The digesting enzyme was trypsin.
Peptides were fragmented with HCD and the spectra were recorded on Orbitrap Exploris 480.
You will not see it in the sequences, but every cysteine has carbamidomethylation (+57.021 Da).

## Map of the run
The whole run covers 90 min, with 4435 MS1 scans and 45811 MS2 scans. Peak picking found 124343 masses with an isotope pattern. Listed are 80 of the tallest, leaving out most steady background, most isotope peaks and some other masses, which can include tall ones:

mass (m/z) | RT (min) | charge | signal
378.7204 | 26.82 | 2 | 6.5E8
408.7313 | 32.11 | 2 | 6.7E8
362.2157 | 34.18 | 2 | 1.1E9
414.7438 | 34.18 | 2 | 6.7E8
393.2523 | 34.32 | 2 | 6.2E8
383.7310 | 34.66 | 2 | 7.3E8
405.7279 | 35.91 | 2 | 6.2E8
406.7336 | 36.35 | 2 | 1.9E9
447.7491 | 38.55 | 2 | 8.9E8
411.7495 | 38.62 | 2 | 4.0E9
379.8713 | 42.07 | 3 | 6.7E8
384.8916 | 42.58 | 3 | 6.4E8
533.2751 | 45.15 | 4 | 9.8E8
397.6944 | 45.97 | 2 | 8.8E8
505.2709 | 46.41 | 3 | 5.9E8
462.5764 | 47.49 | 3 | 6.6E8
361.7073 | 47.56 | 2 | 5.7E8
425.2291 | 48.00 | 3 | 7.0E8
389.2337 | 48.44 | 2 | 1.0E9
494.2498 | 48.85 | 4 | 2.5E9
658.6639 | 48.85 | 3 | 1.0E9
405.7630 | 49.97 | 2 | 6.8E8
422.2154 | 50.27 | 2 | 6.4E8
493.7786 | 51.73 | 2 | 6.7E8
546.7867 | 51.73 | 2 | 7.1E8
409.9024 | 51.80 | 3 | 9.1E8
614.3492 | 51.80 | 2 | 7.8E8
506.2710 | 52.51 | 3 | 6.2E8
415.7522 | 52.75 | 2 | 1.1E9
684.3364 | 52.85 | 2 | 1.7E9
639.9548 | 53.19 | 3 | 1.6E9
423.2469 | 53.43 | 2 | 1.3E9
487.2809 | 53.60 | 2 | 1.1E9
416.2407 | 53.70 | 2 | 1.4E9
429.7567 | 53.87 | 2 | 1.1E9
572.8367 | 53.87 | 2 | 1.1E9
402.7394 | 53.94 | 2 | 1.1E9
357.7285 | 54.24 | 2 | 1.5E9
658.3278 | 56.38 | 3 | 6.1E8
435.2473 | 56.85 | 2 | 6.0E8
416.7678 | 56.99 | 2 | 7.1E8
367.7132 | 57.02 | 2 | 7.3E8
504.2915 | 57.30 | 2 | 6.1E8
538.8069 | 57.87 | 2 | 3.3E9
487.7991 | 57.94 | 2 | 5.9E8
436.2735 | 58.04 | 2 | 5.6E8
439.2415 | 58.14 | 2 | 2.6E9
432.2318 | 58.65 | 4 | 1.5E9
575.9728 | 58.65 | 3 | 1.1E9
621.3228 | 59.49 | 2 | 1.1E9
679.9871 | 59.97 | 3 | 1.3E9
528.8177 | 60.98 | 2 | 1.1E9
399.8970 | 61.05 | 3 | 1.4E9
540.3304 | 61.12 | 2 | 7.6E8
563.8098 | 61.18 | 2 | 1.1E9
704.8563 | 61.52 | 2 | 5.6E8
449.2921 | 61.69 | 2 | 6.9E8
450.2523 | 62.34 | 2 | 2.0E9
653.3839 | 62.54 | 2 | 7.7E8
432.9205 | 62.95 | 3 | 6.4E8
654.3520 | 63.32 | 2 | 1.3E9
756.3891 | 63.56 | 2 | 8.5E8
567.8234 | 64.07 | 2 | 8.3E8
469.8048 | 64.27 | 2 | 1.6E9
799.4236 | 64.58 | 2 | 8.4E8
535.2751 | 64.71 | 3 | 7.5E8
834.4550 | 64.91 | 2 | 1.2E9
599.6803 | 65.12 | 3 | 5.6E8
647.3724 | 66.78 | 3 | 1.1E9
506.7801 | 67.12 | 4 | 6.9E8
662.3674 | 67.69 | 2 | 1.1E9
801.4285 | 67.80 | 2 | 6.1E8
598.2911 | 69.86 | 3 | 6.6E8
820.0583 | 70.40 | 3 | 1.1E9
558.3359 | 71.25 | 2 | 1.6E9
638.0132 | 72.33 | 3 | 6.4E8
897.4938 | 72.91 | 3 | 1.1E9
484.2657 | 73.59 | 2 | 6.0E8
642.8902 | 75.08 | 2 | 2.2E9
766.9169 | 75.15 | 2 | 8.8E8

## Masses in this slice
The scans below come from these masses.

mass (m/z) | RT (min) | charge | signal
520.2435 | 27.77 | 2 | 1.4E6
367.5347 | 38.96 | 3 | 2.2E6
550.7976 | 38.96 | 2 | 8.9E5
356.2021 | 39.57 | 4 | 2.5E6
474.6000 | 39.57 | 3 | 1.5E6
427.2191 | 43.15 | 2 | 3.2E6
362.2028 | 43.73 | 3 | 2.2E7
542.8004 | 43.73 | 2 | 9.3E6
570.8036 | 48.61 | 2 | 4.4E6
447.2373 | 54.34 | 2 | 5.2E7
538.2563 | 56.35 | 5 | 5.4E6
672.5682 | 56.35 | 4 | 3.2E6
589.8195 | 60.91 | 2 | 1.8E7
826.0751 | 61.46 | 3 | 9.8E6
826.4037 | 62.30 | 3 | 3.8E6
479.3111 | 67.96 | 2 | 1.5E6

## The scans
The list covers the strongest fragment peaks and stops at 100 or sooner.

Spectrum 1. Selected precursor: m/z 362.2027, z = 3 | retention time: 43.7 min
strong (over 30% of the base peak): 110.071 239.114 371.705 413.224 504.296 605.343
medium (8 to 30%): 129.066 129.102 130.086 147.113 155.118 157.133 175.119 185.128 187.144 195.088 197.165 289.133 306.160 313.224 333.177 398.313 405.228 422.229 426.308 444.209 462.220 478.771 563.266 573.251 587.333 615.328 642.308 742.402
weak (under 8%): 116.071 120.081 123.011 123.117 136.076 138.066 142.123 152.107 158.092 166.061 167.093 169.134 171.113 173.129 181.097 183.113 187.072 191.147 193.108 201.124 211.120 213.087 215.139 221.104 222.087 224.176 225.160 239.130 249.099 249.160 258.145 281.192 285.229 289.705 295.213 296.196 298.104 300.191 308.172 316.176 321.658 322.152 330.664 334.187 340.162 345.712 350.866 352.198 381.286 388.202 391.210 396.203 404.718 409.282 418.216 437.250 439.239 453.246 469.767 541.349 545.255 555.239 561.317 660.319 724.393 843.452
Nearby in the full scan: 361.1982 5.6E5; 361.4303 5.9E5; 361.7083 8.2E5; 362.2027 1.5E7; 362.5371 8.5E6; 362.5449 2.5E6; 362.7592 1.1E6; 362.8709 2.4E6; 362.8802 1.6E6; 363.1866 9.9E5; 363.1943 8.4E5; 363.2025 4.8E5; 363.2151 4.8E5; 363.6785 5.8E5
Sequence: GALTHTVVMR - 99%
Peak assignments: immonium H at 110.071; b_2 at 129.066; int(AL-CO) at 157.133; y_1-NH3 at 158.092; int(TV-CO) at 173.129; y_1 at 175.119; int(TV-H2O) at 183.113; int(AL) at 185.128; int(LT-CO) at 187.144; int(TV) at 201.124; int(TH-CO) at 211.120; int(LT) at 215.139; int(TH-H2O) at 221.104; int(TH) at 239.114; y_2-NH3 at 289.133; int(TVV) at 300.191; y_2 at 306.160; int(THT-H2O) at 322.152; int(LTH-H2O) at 334.187; int(THT) at 340.162; int(LTH) at 352.198; y_6++ at 371.705; y_3-NH3 at 388.202; y_3 at 405.228; y_7-H2O++ at 413.224; y_7++ at 422.229; int(HTVV) at 437.250; int(LTHT) at 453.246; y_8-H2O++ at 469.767; y_8++ at 478.771; y_4 at 504.296; y_5-H2O at 587.333; y_5 at 605.343; y_6-H2O at 724.393; y_6 at 742.402; y_7 at 843.452

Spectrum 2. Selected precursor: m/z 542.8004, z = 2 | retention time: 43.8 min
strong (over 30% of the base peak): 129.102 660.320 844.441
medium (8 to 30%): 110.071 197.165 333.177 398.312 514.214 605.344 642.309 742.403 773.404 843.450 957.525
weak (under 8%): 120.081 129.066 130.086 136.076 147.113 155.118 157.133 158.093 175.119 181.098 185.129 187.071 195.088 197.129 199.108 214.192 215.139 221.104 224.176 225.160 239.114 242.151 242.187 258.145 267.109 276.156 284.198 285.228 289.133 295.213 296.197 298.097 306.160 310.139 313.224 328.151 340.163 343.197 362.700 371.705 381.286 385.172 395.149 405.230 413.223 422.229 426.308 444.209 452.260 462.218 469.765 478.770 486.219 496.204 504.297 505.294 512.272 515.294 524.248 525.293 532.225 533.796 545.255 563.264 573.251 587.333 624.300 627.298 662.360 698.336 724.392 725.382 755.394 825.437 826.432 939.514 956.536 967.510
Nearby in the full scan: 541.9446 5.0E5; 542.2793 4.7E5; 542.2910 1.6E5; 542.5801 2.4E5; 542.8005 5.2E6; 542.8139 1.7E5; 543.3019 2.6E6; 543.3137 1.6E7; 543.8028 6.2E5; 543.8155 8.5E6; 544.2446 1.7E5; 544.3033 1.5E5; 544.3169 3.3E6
The same neutral mass as scan 1, at another charge and at about the same time. The peaks in common include that scan's y_3, y_4, y_5, y_6, y_6++, y_7, y_7++ and y_8++.
Sequence: GALTHTVVMR - 99%
Peak assignments: immonium H at 110.071; b_2 at 129.066; y_1-NH3 at 158.093; y_1 at 175.119; b_3 at 242.151; y_2-NH3 at 289.133; y_2 at 306.160; int(THT) at 340.163; b_4 at 343.197; y_6-H2O++ at 362.700; y_6++ at 371.705; y_3 at 405.230; y_7-H2O++ at 413.223; y_7++ at 422.229; y_8-H2O++ at 469.765; y_8++ at 478.770; y_4 at 504.297; precursor-H2O++ at 533.796; y_5-H2O at 587.333; y_5 at 605.344; b_7-H2O at 662.360; y_6-H2O at 724.392; y_6-NH3 at 725.382; y_6 at 742.403; y_7-H2O at 825.437; y_7-NH3 at 826.432; y_7 at 843.450; y_8-NH3 at 939.514; y_8 at 956.536

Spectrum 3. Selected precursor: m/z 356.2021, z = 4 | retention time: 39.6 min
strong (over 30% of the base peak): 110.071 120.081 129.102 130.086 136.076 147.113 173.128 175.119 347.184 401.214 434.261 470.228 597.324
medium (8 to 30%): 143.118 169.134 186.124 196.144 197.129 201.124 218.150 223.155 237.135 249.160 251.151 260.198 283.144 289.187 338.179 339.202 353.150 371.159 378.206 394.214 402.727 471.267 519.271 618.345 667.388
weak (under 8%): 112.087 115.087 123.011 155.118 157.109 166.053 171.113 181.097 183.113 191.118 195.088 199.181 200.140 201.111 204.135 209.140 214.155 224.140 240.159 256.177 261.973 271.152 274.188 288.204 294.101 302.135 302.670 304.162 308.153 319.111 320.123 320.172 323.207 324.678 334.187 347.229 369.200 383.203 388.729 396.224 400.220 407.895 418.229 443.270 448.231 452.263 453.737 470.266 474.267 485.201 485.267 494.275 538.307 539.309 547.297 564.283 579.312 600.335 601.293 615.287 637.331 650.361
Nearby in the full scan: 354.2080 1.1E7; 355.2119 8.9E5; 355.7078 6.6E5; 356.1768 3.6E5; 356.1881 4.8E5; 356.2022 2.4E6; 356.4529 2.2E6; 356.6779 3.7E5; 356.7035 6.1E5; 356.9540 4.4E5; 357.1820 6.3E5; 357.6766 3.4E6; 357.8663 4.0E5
Sequence: SIRNPVHVTEAAK - 99%
Peak assignments: immonium H at 110.071; immonium R-NH3 at 112.087; y_1-H2O at 129.102; y_1-NH3 at 130.086; y_1 at 147.113; a_2 at 173.128; b_2-H2O at 183.113; y_2-H2O at 200.140; b_2 at 201.124; y_2 at 218.150; y_3 at 289.187; int(TEA) at 302.135; int(HVT-H2O) at 320.172; int(PVH) at 334.187; int(HVT) at 338.179; y_7-H2O++ at 369.200; y_7++ at 378.206; b_7-NH3++ at 394.214; y_4-H2O at 400.220; b_7++ at 402.727; y_11+++ at 407.895; y_4 at 418.229; a_4 at 443.270; int(NPVH) at 448.231; b_8++ at 452.263; b_4 at 471.267; b_9-NH3++ at 494.275; y_6-H2O at 600.335; y_6 at 618.345; b_6-NH3 at 650.361; b_6 at 667.388

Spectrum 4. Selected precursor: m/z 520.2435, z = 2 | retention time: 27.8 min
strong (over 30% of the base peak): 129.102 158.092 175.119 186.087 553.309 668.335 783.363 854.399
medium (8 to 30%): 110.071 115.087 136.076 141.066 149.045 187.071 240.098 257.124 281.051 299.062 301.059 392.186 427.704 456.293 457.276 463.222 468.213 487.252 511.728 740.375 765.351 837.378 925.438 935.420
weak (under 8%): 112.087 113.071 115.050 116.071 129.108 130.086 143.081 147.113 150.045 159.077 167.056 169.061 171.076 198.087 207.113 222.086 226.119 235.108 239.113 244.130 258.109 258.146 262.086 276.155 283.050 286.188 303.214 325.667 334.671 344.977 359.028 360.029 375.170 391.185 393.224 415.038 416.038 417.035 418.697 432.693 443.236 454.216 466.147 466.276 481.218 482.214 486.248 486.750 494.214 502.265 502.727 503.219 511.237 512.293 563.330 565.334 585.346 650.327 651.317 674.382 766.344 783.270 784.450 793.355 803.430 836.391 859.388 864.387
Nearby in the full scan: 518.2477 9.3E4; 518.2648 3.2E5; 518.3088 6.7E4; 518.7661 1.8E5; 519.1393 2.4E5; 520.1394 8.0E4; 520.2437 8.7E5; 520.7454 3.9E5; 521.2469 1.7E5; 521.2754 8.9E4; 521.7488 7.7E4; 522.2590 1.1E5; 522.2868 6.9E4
Sequence: NAADDSYKR - 99%
Peak assignments: immonium R-NH3 at 112.087; int(AA-CO) at 115.087; immonium Y at 136.076; int(AA) at 143.081; a_2 at 158.092; int(AD-CO) at 159.077; b_2-NH3 at 169.061; y_1 at 175.119; b_2 at 186.087; int(AD) at 187.071; b_3-H2O at 239.113; b_3-NH3 at 240.098; b_3 at 257.124; int(AAD) at 258.109; y_2-NH3 at 286.188; y_2 at 303.214; y_5-H2O++ at 325.667; y_5++ at 334.671; y_6++ at 392.186; y_7-H2O++ at 418.697; y_7++ at 427.704; y_8-H2O++ at 454.216; y_8++ at 463.222; y_3 at 466.276; precursor-H2O++ at 511.237; precursor-NH3++ at 511.728; y_4 at 553.309; y_5-H2O at 650.327; y_5 at 668.335; y_6-H2O at 765.351; y_6 at 783.363; y_7-H2O at 836.391; y_7-NH3 at 837.378; y_7 at 854.399; y_8 at 925.438

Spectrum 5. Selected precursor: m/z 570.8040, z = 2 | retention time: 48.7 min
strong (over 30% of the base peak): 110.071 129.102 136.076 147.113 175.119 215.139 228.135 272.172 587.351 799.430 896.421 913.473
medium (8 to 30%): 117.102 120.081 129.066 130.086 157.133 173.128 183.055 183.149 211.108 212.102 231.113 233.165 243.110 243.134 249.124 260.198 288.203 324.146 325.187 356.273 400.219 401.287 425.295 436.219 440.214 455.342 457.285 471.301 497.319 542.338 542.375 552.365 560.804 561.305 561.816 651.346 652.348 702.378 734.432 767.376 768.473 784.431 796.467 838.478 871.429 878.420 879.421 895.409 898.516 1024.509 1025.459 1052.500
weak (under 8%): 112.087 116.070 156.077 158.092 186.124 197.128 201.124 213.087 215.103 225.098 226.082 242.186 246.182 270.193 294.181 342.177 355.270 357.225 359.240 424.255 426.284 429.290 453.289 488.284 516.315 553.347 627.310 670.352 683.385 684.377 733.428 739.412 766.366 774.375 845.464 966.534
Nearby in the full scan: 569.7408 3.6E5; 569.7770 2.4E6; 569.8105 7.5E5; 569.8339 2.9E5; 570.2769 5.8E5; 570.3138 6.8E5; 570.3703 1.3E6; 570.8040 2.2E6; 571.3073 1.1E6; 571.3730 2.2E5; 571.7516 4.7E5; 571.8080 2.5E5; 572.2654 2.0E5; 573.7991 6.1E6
Sequence: VQNPDADIIR - 99%
Peak assignments: immonium R-NH3 at 112.087; y_1-NH3 at 158.092; y_1 at 175.119; b_2-NH3 at 211.108; b_2 at 228.135; y_2-H2O at 270.193; y_2 at 288.203; y_5++ at 294.181; b_3 at 342.177; y_7++ at 400.219; y_3 at 401.287; y_4 at 516.315; y_5 at 587.351; y_6 at 702.378; y_7 at 799.430; y_8 at 913.473; y_9-NH3 at 1024.509

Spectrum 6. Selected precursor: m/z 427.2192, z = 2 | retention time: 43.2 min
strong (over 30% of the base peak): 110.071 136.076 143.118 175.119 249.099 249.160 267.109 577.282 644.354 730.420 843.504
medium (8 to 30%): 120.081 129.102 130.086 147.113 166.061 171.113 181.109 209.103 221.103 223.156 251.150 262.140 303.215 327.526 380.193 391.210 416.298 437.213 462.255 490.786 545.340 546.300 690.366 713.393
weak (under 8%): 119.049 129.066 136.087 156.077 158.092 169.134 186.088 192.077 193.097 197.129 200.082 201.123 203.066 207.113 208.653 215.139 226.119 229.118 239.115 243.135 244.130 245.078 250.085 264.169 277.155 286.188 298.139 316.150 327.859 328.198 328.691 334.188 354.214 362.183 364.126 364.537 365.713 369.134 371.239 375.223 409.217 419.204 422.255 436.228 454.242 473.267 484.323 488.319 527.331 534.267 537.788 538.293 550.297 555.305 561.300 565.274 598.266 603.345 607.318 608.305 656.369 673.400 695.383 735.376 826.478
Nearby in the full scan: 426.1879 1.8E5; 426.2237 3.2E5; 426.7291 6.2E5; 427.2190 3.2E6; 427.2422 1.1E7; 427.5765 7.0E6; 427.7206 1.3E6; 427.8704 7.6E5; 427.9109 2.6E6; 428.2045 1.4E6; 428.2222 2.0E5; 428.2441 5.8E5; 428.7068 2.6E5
Sequence: YIDSLDK - 95%
Peak assignments: y_1-H2O at 129.102; y_1-NH3 at 130.086; immonium Y at 136.076; y_1 at 147.113; y_2-H2O at 244.130; a_2 at 249.160; y_2 at 262.140; b_2 at 277.155; y_3 at 375.223; y_4 at 462.255; y_5 at 577.282; y_6 at 690.366
Further peaks fit a co-eluting peptide: GIEHIGQELKR, charge 3, m/z 427.24; its peaks: b_2 at 171.113; y_1 at 175.119; y_2 at 303.215; y_3 at 416.298; b_4 at 437.213; y_4 at 545.340; b_5 at 550.297; b_6 at 607.318; y_5 at 673.400; y_6 at 730.420; b_7 at 735.376; y_7 at 843.504

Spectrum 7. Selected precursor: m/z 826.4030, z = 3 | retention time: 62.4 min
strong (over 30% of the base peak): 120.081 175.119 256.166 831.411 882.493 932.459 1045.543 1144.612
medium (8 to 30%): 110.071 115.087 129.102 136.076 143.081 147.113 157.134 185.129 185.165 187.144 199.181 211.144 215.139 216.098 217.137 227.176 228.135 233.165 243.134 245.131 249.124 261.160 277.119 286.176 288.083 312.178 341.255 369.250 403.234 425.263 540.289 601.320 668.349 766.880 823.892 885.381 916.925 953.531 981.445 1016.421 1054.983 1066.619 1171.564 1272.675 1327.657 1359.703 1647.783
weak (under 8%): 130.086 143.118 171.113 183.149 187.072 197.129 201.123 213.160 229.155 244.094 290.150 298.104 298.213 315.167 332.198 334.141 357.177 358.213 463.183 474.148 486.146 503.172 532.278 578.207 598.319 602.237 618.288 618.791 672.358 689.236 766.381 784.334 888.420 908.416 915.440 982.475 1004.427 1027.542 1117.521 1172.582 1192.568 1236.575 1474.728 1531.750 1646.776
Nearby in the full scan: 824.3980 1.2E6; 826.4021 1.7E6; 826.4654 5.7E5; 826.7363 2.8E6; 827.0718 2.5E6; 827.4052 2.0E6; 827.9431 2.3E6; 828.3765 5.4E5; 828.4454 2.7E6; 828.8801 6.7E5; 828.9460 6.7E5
Sequence: AAIIFEGEN[Deamidated]GDSQVLTYQDLHR - 99%
Peak assignments: immonium H at 110.071; a_2 at 115.087; immonium F at 120.081; immonium Y at 136.076; b_2 at 143.081; int(AI-CO) at 157.134; y_1 at 175.119; int(AI) at 185.129; int(VL-CO) at 185.165; int(EG) at 187.072; int(LT-CO) at 187.144; int(LT-H2O) at 197.129; int(II-CO) at 199.181; int(VL) at 213.160; int(LT) at 215.139; int(SQ) at 216.098; int(II) at 227.176; int(QV) at 228.135; int(IF-CO) at 233.165; int(QD) at 244.094; int(FE-CO) at 249.124; b_3 at 256.166; int(IF) at 261.160; int(FE) at 277.119; int(N[Deamidated]GD) at 288.083; int(AII) at 298.213; y_2 at 312.178; int(SQV) at 315.167; int(FEG) at 334.141; a_4 at 341.255; int(QDL) at 357.177; b_4 at 369.250; y_3 at 425.263; int(FEGE) at 463.183; y_4 at 540.289; y_5 at 668.349; y_13++ at 766.381; y_13++ 13C at 766.880; y_14++ at 823.892; y_15++ at 888.420; y_16-NH3++ at 908.416; y_7-NH3 at 915.440; y_16++ at 916.925; y_7 at 932.459; y_17++ at 981.445; y_8-H2O at 1027.542; y_8 at 1045.543; y_18++ at 1054.983; y_9 at 1144.612; y_10 at 1272.675; y_11 at 1359.703; y_12 at 1474.728; y_13 at 1531.750

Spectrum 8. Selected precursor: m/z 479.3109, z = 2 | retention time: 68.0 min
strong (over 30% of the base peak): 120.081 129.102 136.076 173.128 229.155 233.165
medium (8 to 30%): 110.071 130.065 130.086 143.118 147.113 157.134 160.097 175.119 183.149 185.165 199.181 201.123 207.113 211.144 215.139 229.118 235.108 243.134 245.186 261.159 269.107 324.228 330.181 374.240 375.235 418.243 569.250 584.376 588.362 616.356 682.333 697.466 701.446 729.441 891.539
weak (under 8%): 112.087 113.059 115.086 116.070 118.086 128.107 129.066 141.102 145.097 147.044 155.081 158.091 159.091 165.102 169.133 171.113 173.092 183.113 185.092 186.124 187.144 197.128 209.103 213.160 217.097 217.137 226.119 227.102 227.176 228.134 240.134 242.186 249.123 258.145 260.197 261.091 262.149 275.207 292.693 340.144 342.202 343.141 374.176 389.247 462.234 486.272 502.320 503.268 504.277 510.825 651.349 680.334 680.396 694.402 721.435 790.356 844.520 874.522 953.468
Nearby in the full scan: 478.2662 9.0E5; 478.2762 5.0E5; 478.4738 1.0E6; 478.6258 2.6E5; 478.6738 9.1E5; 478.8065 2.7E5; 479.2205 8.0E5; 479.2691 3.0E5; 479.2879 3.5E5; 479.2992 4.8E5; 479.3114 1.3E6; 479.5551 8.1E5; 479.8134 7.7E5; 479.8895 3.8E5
Sequence: IKQTILNK - 55% / anything else - 45%
Peak assignments: y_1-H2O at 129.102; y_1-NH3 at 130.086; y_1 at 147.113; b_2 at 242.186; y_2 at 261.159; b_5++ at 292.693; y_3 at 374.240; b_5 at 584.376; y_5 at 588.362; b_6 at 697.466; y_7 at 844.520

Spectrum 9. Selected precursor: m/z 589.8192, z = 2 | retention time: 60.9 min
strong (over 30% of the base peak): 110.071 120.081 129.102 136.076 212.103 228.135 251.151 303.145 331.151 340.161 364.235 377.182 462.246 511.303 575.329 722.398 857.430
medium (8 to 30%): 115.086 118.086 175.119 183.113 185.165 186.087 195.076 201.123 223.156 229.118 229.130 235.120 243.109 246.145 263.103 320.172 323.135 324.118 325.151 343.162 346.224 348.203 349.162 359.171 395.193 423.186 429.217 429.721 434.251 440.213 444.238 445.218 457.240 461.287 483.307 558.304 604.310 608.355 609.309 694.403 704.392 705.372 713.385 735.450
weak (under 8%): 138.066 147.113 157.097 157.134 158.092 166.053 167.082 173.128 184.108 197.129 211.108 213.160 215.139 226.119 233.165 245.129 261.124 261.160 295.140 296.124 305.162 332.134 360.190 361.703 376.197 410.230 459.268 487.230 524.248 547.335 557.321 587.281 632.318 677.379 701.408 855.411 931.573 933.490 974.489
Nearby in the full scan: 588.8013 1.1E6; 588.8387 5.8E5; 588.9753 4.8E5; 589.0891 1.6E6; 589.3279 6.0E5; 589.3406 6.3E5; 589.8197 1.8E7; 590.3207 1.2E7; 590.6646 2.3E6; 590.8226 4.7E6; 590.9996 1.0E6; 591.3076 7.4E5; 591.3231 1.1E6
Sequence: NPHLIFPNQV - 99%
Peak assignments: immonium H at 110.071; y_1 at 118.086; immonium F at 120.081; a_2 at 184.108; b_2-NH3 at 195.076; b_2 at 212.103; int(HL-CO) at 223.156; y_2-H2O at 228.135; y_2-NH3 at 229.118; int(IF-CO) at 233.165; int(PH) at 235.120; int(NQ) at 243.109; int(FP) at 245.129; y_2 at 246.145; int(HL) at 251.151; int(IF) at 261.160; b_3-H2O at 331.151; b_3-NH3 at 332.134; int(PNQ) at 340.161; y_3-NH3 at 343.162; int(PHL) at 348.203; b_3 at 349.162; int(FPN) at 359.171; y_3 at 360.190; b_6++ at 361.703; int(HLI) at 364.235; b_7++ at 410.230; a_4 at 434.251; y_4-NH3 at 440.213; b_4-H2O at 444.238; b_4-NH3 at 445.218; y_4 at 457.240; int(PHLI) at 461.287; b_4 at 462.246; int(FPNQ) at 487.230; int(HLIF) at 511.303; a_5 at 547.335; b_5-H2O at 557.321; b_5-NH3 at 558.304; b_5 at 575.329; y_5-NH3 at 587.281; y_5 at 604.310; int(PHLIF) at 608.355; a_6 at 694.403; b_6-H2O at 704.392; b_6-NH3 at 705.372; b_6 at 722.398; b_8 at 933.490

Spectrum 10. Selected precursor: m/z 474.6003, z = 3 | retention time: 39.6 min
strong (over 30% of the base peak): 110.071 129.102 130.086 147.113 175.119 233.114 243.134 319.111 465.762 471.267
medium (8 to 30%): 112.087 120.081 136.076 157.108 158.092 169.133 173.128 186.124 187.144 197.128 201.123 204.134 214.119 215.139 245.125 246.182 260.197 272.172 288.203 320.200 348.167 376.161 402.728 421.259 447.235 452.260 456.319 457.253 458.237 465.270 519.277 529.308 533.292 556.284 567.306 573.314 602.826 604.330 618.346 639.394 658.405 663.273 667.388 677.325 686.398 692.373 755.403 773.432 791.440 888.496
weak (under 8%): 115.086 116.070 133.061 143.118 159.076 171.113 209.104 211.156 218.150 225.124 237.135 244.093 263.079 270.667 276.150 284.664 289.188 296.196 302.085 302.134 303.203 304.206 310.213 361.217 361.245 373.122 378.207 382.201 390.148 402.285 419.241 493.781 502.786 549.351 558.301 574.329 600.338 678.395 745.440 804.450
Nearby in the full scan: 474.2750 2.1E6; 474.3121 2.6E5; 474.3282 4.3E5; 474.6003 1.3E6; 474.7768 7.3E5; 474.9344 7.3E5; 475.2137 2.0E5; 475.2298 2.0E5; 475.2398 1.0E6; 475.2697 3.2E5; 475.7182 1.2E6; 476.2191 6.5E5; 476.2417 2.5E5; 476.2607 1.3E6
The same neutral mass as scan 3, at another charge and at about the same time. Recurring here: scan 3's b_6, b_7++, b_8++, y_1, y_2, y_3, y_6 and y_7++.
Sequence: SIRNPVHVTEAAK - 99%
Peak assignments: immonium H at 110.071; immonium R-NH3 at 112.087; y_1-H2O at 129.102; y_1-NH3 at 130.086; y_1 at 147.113; a_2 at 173.128; b_2 at 201.123; y_2 at 218.150; b_5-NH3++ at 276.150; b_5++ at 284.664; y_3 at 289.188; int(TEA) at 302.134; y_7++ at 378.207; b_7++ at 402.728; b_8++ at 452.260; b_4 at 471.267; b_9-H2O++ at 493.781; b_9++ at 502.786; y_5 at 519.277; y_10++ at 533.292; b_10-H2O++ at 558.301; b_10++ at 567.306; y_6-H2O at 600.338; b_11++ at 602.826; y_6 at 618.346; a_6 at 639.394; b_6 at 667.388; y_7 at 755.403; b_7 at 804.450

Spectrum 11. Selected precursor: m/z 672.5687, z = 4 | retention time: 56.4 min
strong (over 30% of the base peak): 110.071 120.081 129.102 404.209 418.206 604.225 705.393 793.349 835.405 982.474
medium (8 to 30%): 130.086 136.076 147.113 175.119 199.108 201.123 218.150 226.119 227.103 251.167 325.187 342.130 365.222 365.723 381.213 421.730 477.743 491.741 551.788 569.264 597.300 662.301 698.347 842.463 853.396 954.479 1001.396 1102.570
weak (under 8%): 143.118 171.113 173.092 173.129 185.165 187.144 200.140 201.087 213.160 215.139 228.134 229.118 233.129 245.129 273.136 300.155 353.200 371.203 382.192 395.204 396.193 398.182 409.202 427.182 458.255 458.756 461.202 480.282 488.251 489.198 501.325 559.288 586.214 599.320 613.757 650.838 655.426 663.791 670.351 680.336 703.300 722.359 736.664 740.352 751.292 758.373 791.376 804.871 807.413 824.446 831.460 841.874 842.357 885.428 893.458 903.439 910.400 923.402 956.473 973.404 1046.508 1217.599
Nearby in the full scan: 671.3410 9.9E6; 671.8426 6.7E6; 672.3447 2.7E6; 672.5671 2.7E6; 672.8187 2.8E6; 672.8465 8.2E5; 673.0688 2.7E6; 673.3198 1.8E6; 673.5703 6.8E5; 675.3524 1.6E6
Sequence: VDRPETHFPEDFDPYHPQVYAK - 99%
Peak assignments: immonium H at 110.071; immonium F at 120.081; y_1-H2O at 129.102; y_1-NH3 at 130.086; immonium Y at 136.076; y_1 at 147.113; int(PE-CO) at 199.108; y_2-H2O at 200.140; y_2-NH3 at 201.123; y_2 at 218.150; b_4-NH3++ at 226.119; int(PE) at 227.103; int(QV) at 228.134; int(FP) at 245.129; int(PQV) at 325.187; int(PED) at 342.130; y_6++ at 353.200; b_3 at 371.203; y_3 at 381.213; int(PYH) at 398.182; b_7-H2O++ at 409.202; b_7++ at 418.206; y_7++ at 421.730; y_4 at 480.282; int(PQVY) at 488.251; int(FPED) at 489.198; b_8++ at 491.741; y_9++ at 551.788; int(PQVYA) at 559.288; y_14+++ at 569.264; b_5 at 597.300; int(PEDFD) at 604.225; b_11++ at 662.301; a_6 at 670.351; b_6-H2O at 680.336; b_6 at 698.347; y_6 at 705.393; int(PYHPQV) at 722.359; b_18+++ at 736.664; y_12++ at 740.352; b_13++ at 793.349; y_13++ at 804.871; a_7 at 807.413; b_7 at 835.405; b_14++ at 841.874; y_14++ at 853.396; b_15++ at 923.402; a_8 at 954.479; b_8 at 982.474; y_9 at 1102.570; y_10 at 1217.599

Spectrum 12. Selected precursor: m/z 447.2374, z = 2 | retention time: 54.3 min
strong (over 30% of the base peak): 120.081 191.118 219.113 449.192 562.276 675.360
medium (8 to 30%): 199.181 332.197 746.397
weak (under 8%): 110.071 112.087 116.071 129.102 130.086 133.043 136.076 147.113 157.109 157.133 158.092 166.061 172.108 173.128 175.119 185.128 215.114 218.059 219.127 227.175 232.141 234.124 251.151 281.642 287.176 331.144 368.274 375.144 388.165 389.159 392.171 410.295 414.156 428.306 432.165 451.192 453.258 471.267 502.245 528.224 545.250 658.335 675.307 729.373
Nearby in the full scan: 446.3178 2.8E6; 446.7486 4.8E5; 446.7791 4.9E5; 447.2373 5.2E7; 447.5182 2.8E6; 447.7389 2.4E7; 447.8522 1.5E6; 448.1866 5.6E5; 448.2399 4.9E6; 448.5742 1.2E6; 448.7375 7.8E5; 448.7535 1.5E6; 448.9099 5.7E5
Sequence: FAIIGCGR - 99%
Peak assignments: immonium R-NH3 at 112.087; immonium F at 120.081; immonium C(cam) at 133.043; y_1-H2O at 157.109; int(AI-CO) at 157.133; y_1-NH3 at 158.092; y_1 at 175.119; int(AI) at 185.128; a_2 at 191.118; int(II-CO) at 199.181; y_2-NH3 at 215.114; int(GC) at 218.059; b_2 at 219.113; int(II) at 227.175; y_2 at 232.141; y_5++ at 281.642; int(IGC) at 331.144; b_3 at 332.197; y_3-NH3 at 375.144; int(IGCG) at 388.165; y_3 at 392.171; y_4-NH3 at 432.165; y_4 at 449.192; y_5-NH3 at 545.250; y_5 at 562.276; y_6-NH3 at 658.335; y_6 at 675.360; y_7-NH3 at 729.373; y_7 at 746.397

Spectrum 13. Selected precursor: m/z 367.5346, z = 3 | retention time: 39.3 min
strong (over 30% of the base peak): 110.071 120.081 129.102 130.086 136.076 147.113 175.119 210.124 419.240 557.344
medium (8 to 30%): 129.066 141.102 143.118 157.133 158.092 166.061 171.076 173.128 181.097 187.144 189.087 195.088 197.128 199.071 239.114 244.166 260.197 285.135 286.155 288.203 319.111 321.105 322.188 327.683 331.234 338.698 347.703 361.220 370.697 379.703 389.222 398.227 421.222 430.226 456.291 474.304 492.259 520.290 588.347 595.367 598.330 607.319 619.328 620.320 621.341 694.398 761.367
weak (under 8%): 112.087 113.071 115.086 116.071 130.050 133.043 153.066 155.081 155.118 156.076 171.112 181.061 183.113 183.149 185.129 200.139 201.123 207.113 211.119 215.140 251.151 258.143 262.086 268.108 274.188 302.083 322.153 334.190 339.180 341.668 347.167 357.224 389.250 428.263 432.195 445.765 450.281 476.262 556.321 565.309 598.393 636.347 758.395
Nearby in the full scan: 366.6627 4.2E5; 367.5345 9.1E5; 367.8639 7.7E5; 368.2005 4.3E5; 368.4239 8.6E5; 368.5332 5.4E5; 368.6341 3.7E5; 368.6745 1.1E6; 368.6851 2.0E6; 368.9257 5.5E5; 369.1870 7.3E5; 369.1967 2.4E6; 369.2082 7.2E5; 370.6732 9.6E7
Against scan 1, the neutral mass is about 16.00 Da heavier. Shared peaks include that scan's b_2 and y_1. Moved by the same mass: that scan's y_2 to 322.153, y_3 to 421.222, y_4 to 520.290, y_5 to 621.341, y_6 to 758.395.
Sequence: GALTHTVVM[Oxidation]R - 99%
Peak assignments: immonium H at 110.071; immonium R-NH3 at 112.087; b_2 at 129.066; y_2-NH3++ at 153.066; y_1-NH3 at 158.092; y_1 at 175.119; y_2 at 322.153; y_6-CH4SO++ at 347.703; y_3-CH4SO at 357.224; y_6-H2O++ at 370.697; y_6++ at 379.703; y_7-CH4SO++ at 398.227; y_3 at 421.222; y_7++ at 430.226; y_4-CH4SO at 456.291; y_4 at 520.290; y_5-CH4SO at 557.344; y_5 at 621.341; y_6-CH4SO at 694.398; y_6 at 758.395

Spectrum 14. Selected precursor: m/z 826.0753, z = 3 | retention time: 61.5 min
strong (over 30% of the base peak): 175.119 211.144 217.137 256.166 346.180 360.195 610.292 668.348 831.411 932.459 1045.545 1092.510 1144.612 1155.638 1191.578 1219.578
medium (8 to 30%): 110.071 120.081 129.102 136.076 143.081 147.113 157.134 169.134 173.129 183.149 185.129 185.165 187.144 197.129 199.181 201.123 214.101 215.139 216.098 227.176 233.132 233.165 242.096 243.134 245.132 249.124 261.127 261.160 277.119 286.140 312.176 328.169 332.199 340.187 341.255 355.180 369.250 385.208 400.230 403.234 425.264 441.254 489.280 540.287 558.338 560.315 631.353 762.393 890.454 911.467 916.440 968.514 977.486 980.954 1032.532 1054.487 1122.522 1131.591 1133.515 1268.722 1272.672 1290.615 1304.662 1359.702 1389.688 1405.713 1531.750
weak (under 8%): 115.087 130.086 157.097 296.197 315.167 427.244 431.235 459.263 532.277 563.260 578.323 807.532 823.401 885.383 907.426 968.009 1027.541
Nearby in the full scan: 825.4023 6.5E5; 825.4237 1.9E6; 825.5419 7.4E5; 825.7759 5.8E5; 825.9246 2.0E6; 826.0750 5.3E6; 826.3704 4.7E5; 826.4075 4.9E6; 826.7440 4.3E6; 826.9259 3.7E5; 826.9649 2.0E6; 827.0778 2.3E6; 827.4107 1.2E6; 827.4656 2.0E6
Relative to scan 7, this peptide measures about 0.98 Da lighter. Shared peaks include that scan's y_4, y_5, y_7, y_8, y_9, y_10, y_11 and y_13. Moved by the same mass, divided by the ion's charge: that scan's y_14++ to 823.401, y_16++ to 916.440, y_17++ to 980.954, y_18++ to 1054.487.
Sequence: AAIIFEGENGDSQVLTYQDLHR - 99%
Peak assignments: immonium H at 110.071; a_2 at 115.087; immonium F at 120.081; immonium Y at 136.076; b_2 at 143.081; y_1 at 175.119; b_3 at 256.166; y_2 at 312.176; int(SQV) at 315.167; a_4 at 341.255; b_4 at 369.250; y_3 at 425.264; y_4 at 540.287; y_5 at 668.348; y_14++ at 823.401; y_16-H2O++ at 907.426; y_16++ at 916.440; y_7 at 932.459; y_17++ at 980.954; y_8-H2O at 1027.541; y_8 at 1045.545; y_18++ at 1054.487; y_9 at 1144.612; y_10 at 1272.672; y_11 at 1359.702; y_13 at 1531.750
Further peaks fit a co-eluting peptide: MITIVDSQMAASNLR, charge 2, m/z 825.42; its peaks: b_2 at 245.132; b_3 at 346.180; b_4 at 459.263; y_4 at 489.280; y_5 at 560.315; y_6 at 631.353; y_7 at 762.393; y_8 at 890.454; y_9 at 977.486; y_10 at 1092.510; y_11 at 1191.578; y_12 at 1304.662; y_13 at 1405.713

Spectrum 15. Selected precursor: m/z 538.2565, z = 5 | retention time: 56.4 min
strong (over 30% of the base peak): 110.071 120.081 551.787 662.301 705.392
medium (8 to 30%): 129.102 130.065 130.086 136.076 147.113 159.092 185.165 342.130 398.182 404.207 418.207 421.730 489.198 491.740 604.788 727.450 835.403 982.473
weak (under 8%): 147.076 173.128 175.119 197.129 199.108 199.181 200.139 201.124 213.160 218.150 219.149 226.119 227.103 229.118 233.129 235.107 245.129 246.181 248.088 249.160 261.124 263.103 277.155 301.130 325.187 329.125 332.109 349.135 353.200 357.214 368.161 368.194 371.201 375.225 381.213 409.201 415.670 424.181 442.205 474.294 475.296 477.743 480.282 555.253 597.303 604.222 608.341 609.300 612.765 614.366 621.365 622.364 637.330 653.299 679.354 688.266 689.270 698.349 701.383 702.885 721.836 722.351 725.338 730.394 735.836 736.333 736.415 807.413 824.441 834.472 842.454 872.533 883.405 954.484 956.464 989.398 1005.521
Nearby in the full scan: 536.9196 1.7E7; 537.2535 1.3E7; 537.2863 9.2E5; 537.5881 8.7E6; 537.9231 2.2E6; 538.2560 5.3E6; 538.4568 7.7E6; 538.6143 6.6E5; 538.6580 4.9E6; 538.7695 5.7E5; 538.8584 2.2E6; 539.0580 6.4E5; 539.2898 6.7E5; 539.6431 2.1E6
Same neutral mass as scan 11, in a different charge state and at about the same time. Recurring here: that scan's y_1, y_2, y_3, y_4, y_6, y_6++, y_7++ and y_9++.
Sequence: VDRPETHFPEDFDPYHPQVYAK - 99%
Peak assignments: immonium H at 110.071; immonium F at 120.081; y_1-H2O at 129.102; y_1-NH3 at 130.086; immonium Y at 136.076; y_1 at 147.113; int(PE-CO) at 199.108; y_2-H2O at 200.139; y_2-NH3 at 201.124; y_2 at 218.150; b_4-NH3++ at 226.119; int(PE) at 227.103; int(PY-CO) at 233.129; int(YA) at 235.107; int(FP) at 245.129; int(PY) at 261.124; int(DF) at 263.103; int(YH) at 301.130; int(PQV) at 325.187; int(PED) at 342.130; y_6++ at 353.200; y_9+++ at 368.194; b_3 at 371.201; y_3 at 381.213; int(PYH) at 398.182; b_7-H2O++ at 409.201; b_7++ at 418.207; y_7++ at 421.730; y_4 at 480.282; int(FPED) at 489.198; b_8++ at 491.740; y_9++ at 551.787; b_5 at 597.303; int(PEDFD) at 604.222; b_10++ at 604.788; y_5 at 608.341; y_10++ at 609.300; b_11-H2O++ at 653.299; b_11++ at 662.301; b_6 at 698.349; y_6 at 705.392; b_12++ at 735.836; b_12++ 13C at 736.333; a_7 at 807.413; b_7 at 835.403; y_7 at 842.454; a_8 at 954.484; b_8 at 982.473; y_8 at 1005.521

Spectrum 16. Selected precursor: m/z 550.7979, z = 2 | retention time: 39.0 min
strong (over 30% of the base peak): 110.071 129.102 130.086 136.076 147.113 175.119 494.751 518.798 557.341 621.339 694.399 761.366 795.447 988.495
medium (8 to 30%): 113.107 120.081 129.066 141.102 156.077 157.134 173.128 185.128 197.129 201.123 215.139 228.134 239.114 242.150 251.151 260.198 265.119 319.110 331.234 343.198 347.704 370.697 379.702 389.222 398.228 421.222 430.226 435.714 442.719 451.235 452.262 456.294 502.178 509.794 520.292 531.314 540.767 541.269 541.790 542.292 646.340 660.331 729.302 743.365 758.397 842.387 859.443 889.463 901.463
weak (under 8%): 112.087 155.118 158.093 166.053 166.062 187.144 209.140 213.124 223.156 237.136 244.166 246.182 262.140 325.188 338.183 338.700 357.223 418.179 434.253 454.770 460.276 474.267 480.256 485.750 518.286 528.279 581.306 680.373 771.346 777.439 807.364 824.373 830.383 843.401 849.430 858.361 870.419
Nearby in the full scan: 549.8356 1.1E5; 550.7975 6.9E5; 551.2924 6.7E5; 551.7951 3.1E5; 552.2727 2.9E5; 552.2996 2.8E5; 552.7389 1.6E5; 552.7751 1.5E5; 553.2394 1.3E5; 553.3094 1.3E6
Same neutral mass as scan 13, at another charge and at about the same time. Recurring here: scan 13's b_2, y_1, y_3, y_4, y_5, y_6, y_6++ and y_7++.
Sequence: GALTHTVVM[Oxidation]R - 99%
Peak assignments: immonium H at 110.071; immonium R-NH3 at 112.087; b_2 at 129.066; y_1-NH3 at 158.093; y_1 at 175.119; b_3 at 242.150; b_4-H2O at 325.188; int(HTV) at 338.183; b_4 at 343.198; y_6-CH4SO++ at 347.704; y_3-CH4SO at 357.223; y_6-H2O++ at 370.697; y_6++ at 379.702; y_7-CH4SO++ at 398.228; y_3 at 421.222; y_7++ at 430.226; a_5 at 452.262; y_4-CH4SO at 456.294; b_5 at 480.256; precursor-CH4SO++ at 518.798; y_4 at 520.292; precursor-H2O++ at 541.790; precursor-H2O++ 13C at 542.292; y_5-CH4SO at 557.341; b_6 at 581.306; y_5 at 621.339; b_7 at 680.373; y_6-CH4SO at 694.399; y_6 at 758.397; y_7-CH4SO at 795.447; y_7 at 859.443

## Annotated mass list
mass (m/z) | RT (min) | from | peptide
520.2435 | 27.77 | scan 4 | NAADDSYKR
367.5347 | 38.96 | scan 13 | GALTHTVVM[Oxidation]R
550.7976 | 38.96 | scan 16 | GALTHTVVM[Oxidation]R
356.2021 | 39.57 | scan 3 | SIRNPVHVTEAAK
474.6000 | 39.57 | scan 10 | SIRNPVHVTEAAK
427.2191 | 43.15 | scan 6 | YIDSLDK
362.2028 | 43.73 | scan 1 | GALTHTVVMR
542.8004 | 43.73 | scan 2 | GALTHTVVMR
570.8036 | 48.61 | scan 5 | VQNPDADIIR
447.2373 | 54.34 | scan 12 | FAIIGCGR
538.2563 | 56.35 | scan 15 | VDRPETHFPEDFDPYHPQVYAK
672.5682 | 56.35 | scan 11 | VDRPETHFPEDFDPYHPQVYAK
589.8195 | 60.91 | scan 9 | NPHLIFPNQV
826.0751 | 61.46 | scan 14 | AAIIFEGENGDSQVLTYQDLHR
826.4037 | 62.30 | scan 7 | AAIIFEGEN[Deamidated]GDSQVLTYQDLHR
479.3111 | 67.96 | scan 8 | IKQTILNK (uncertain)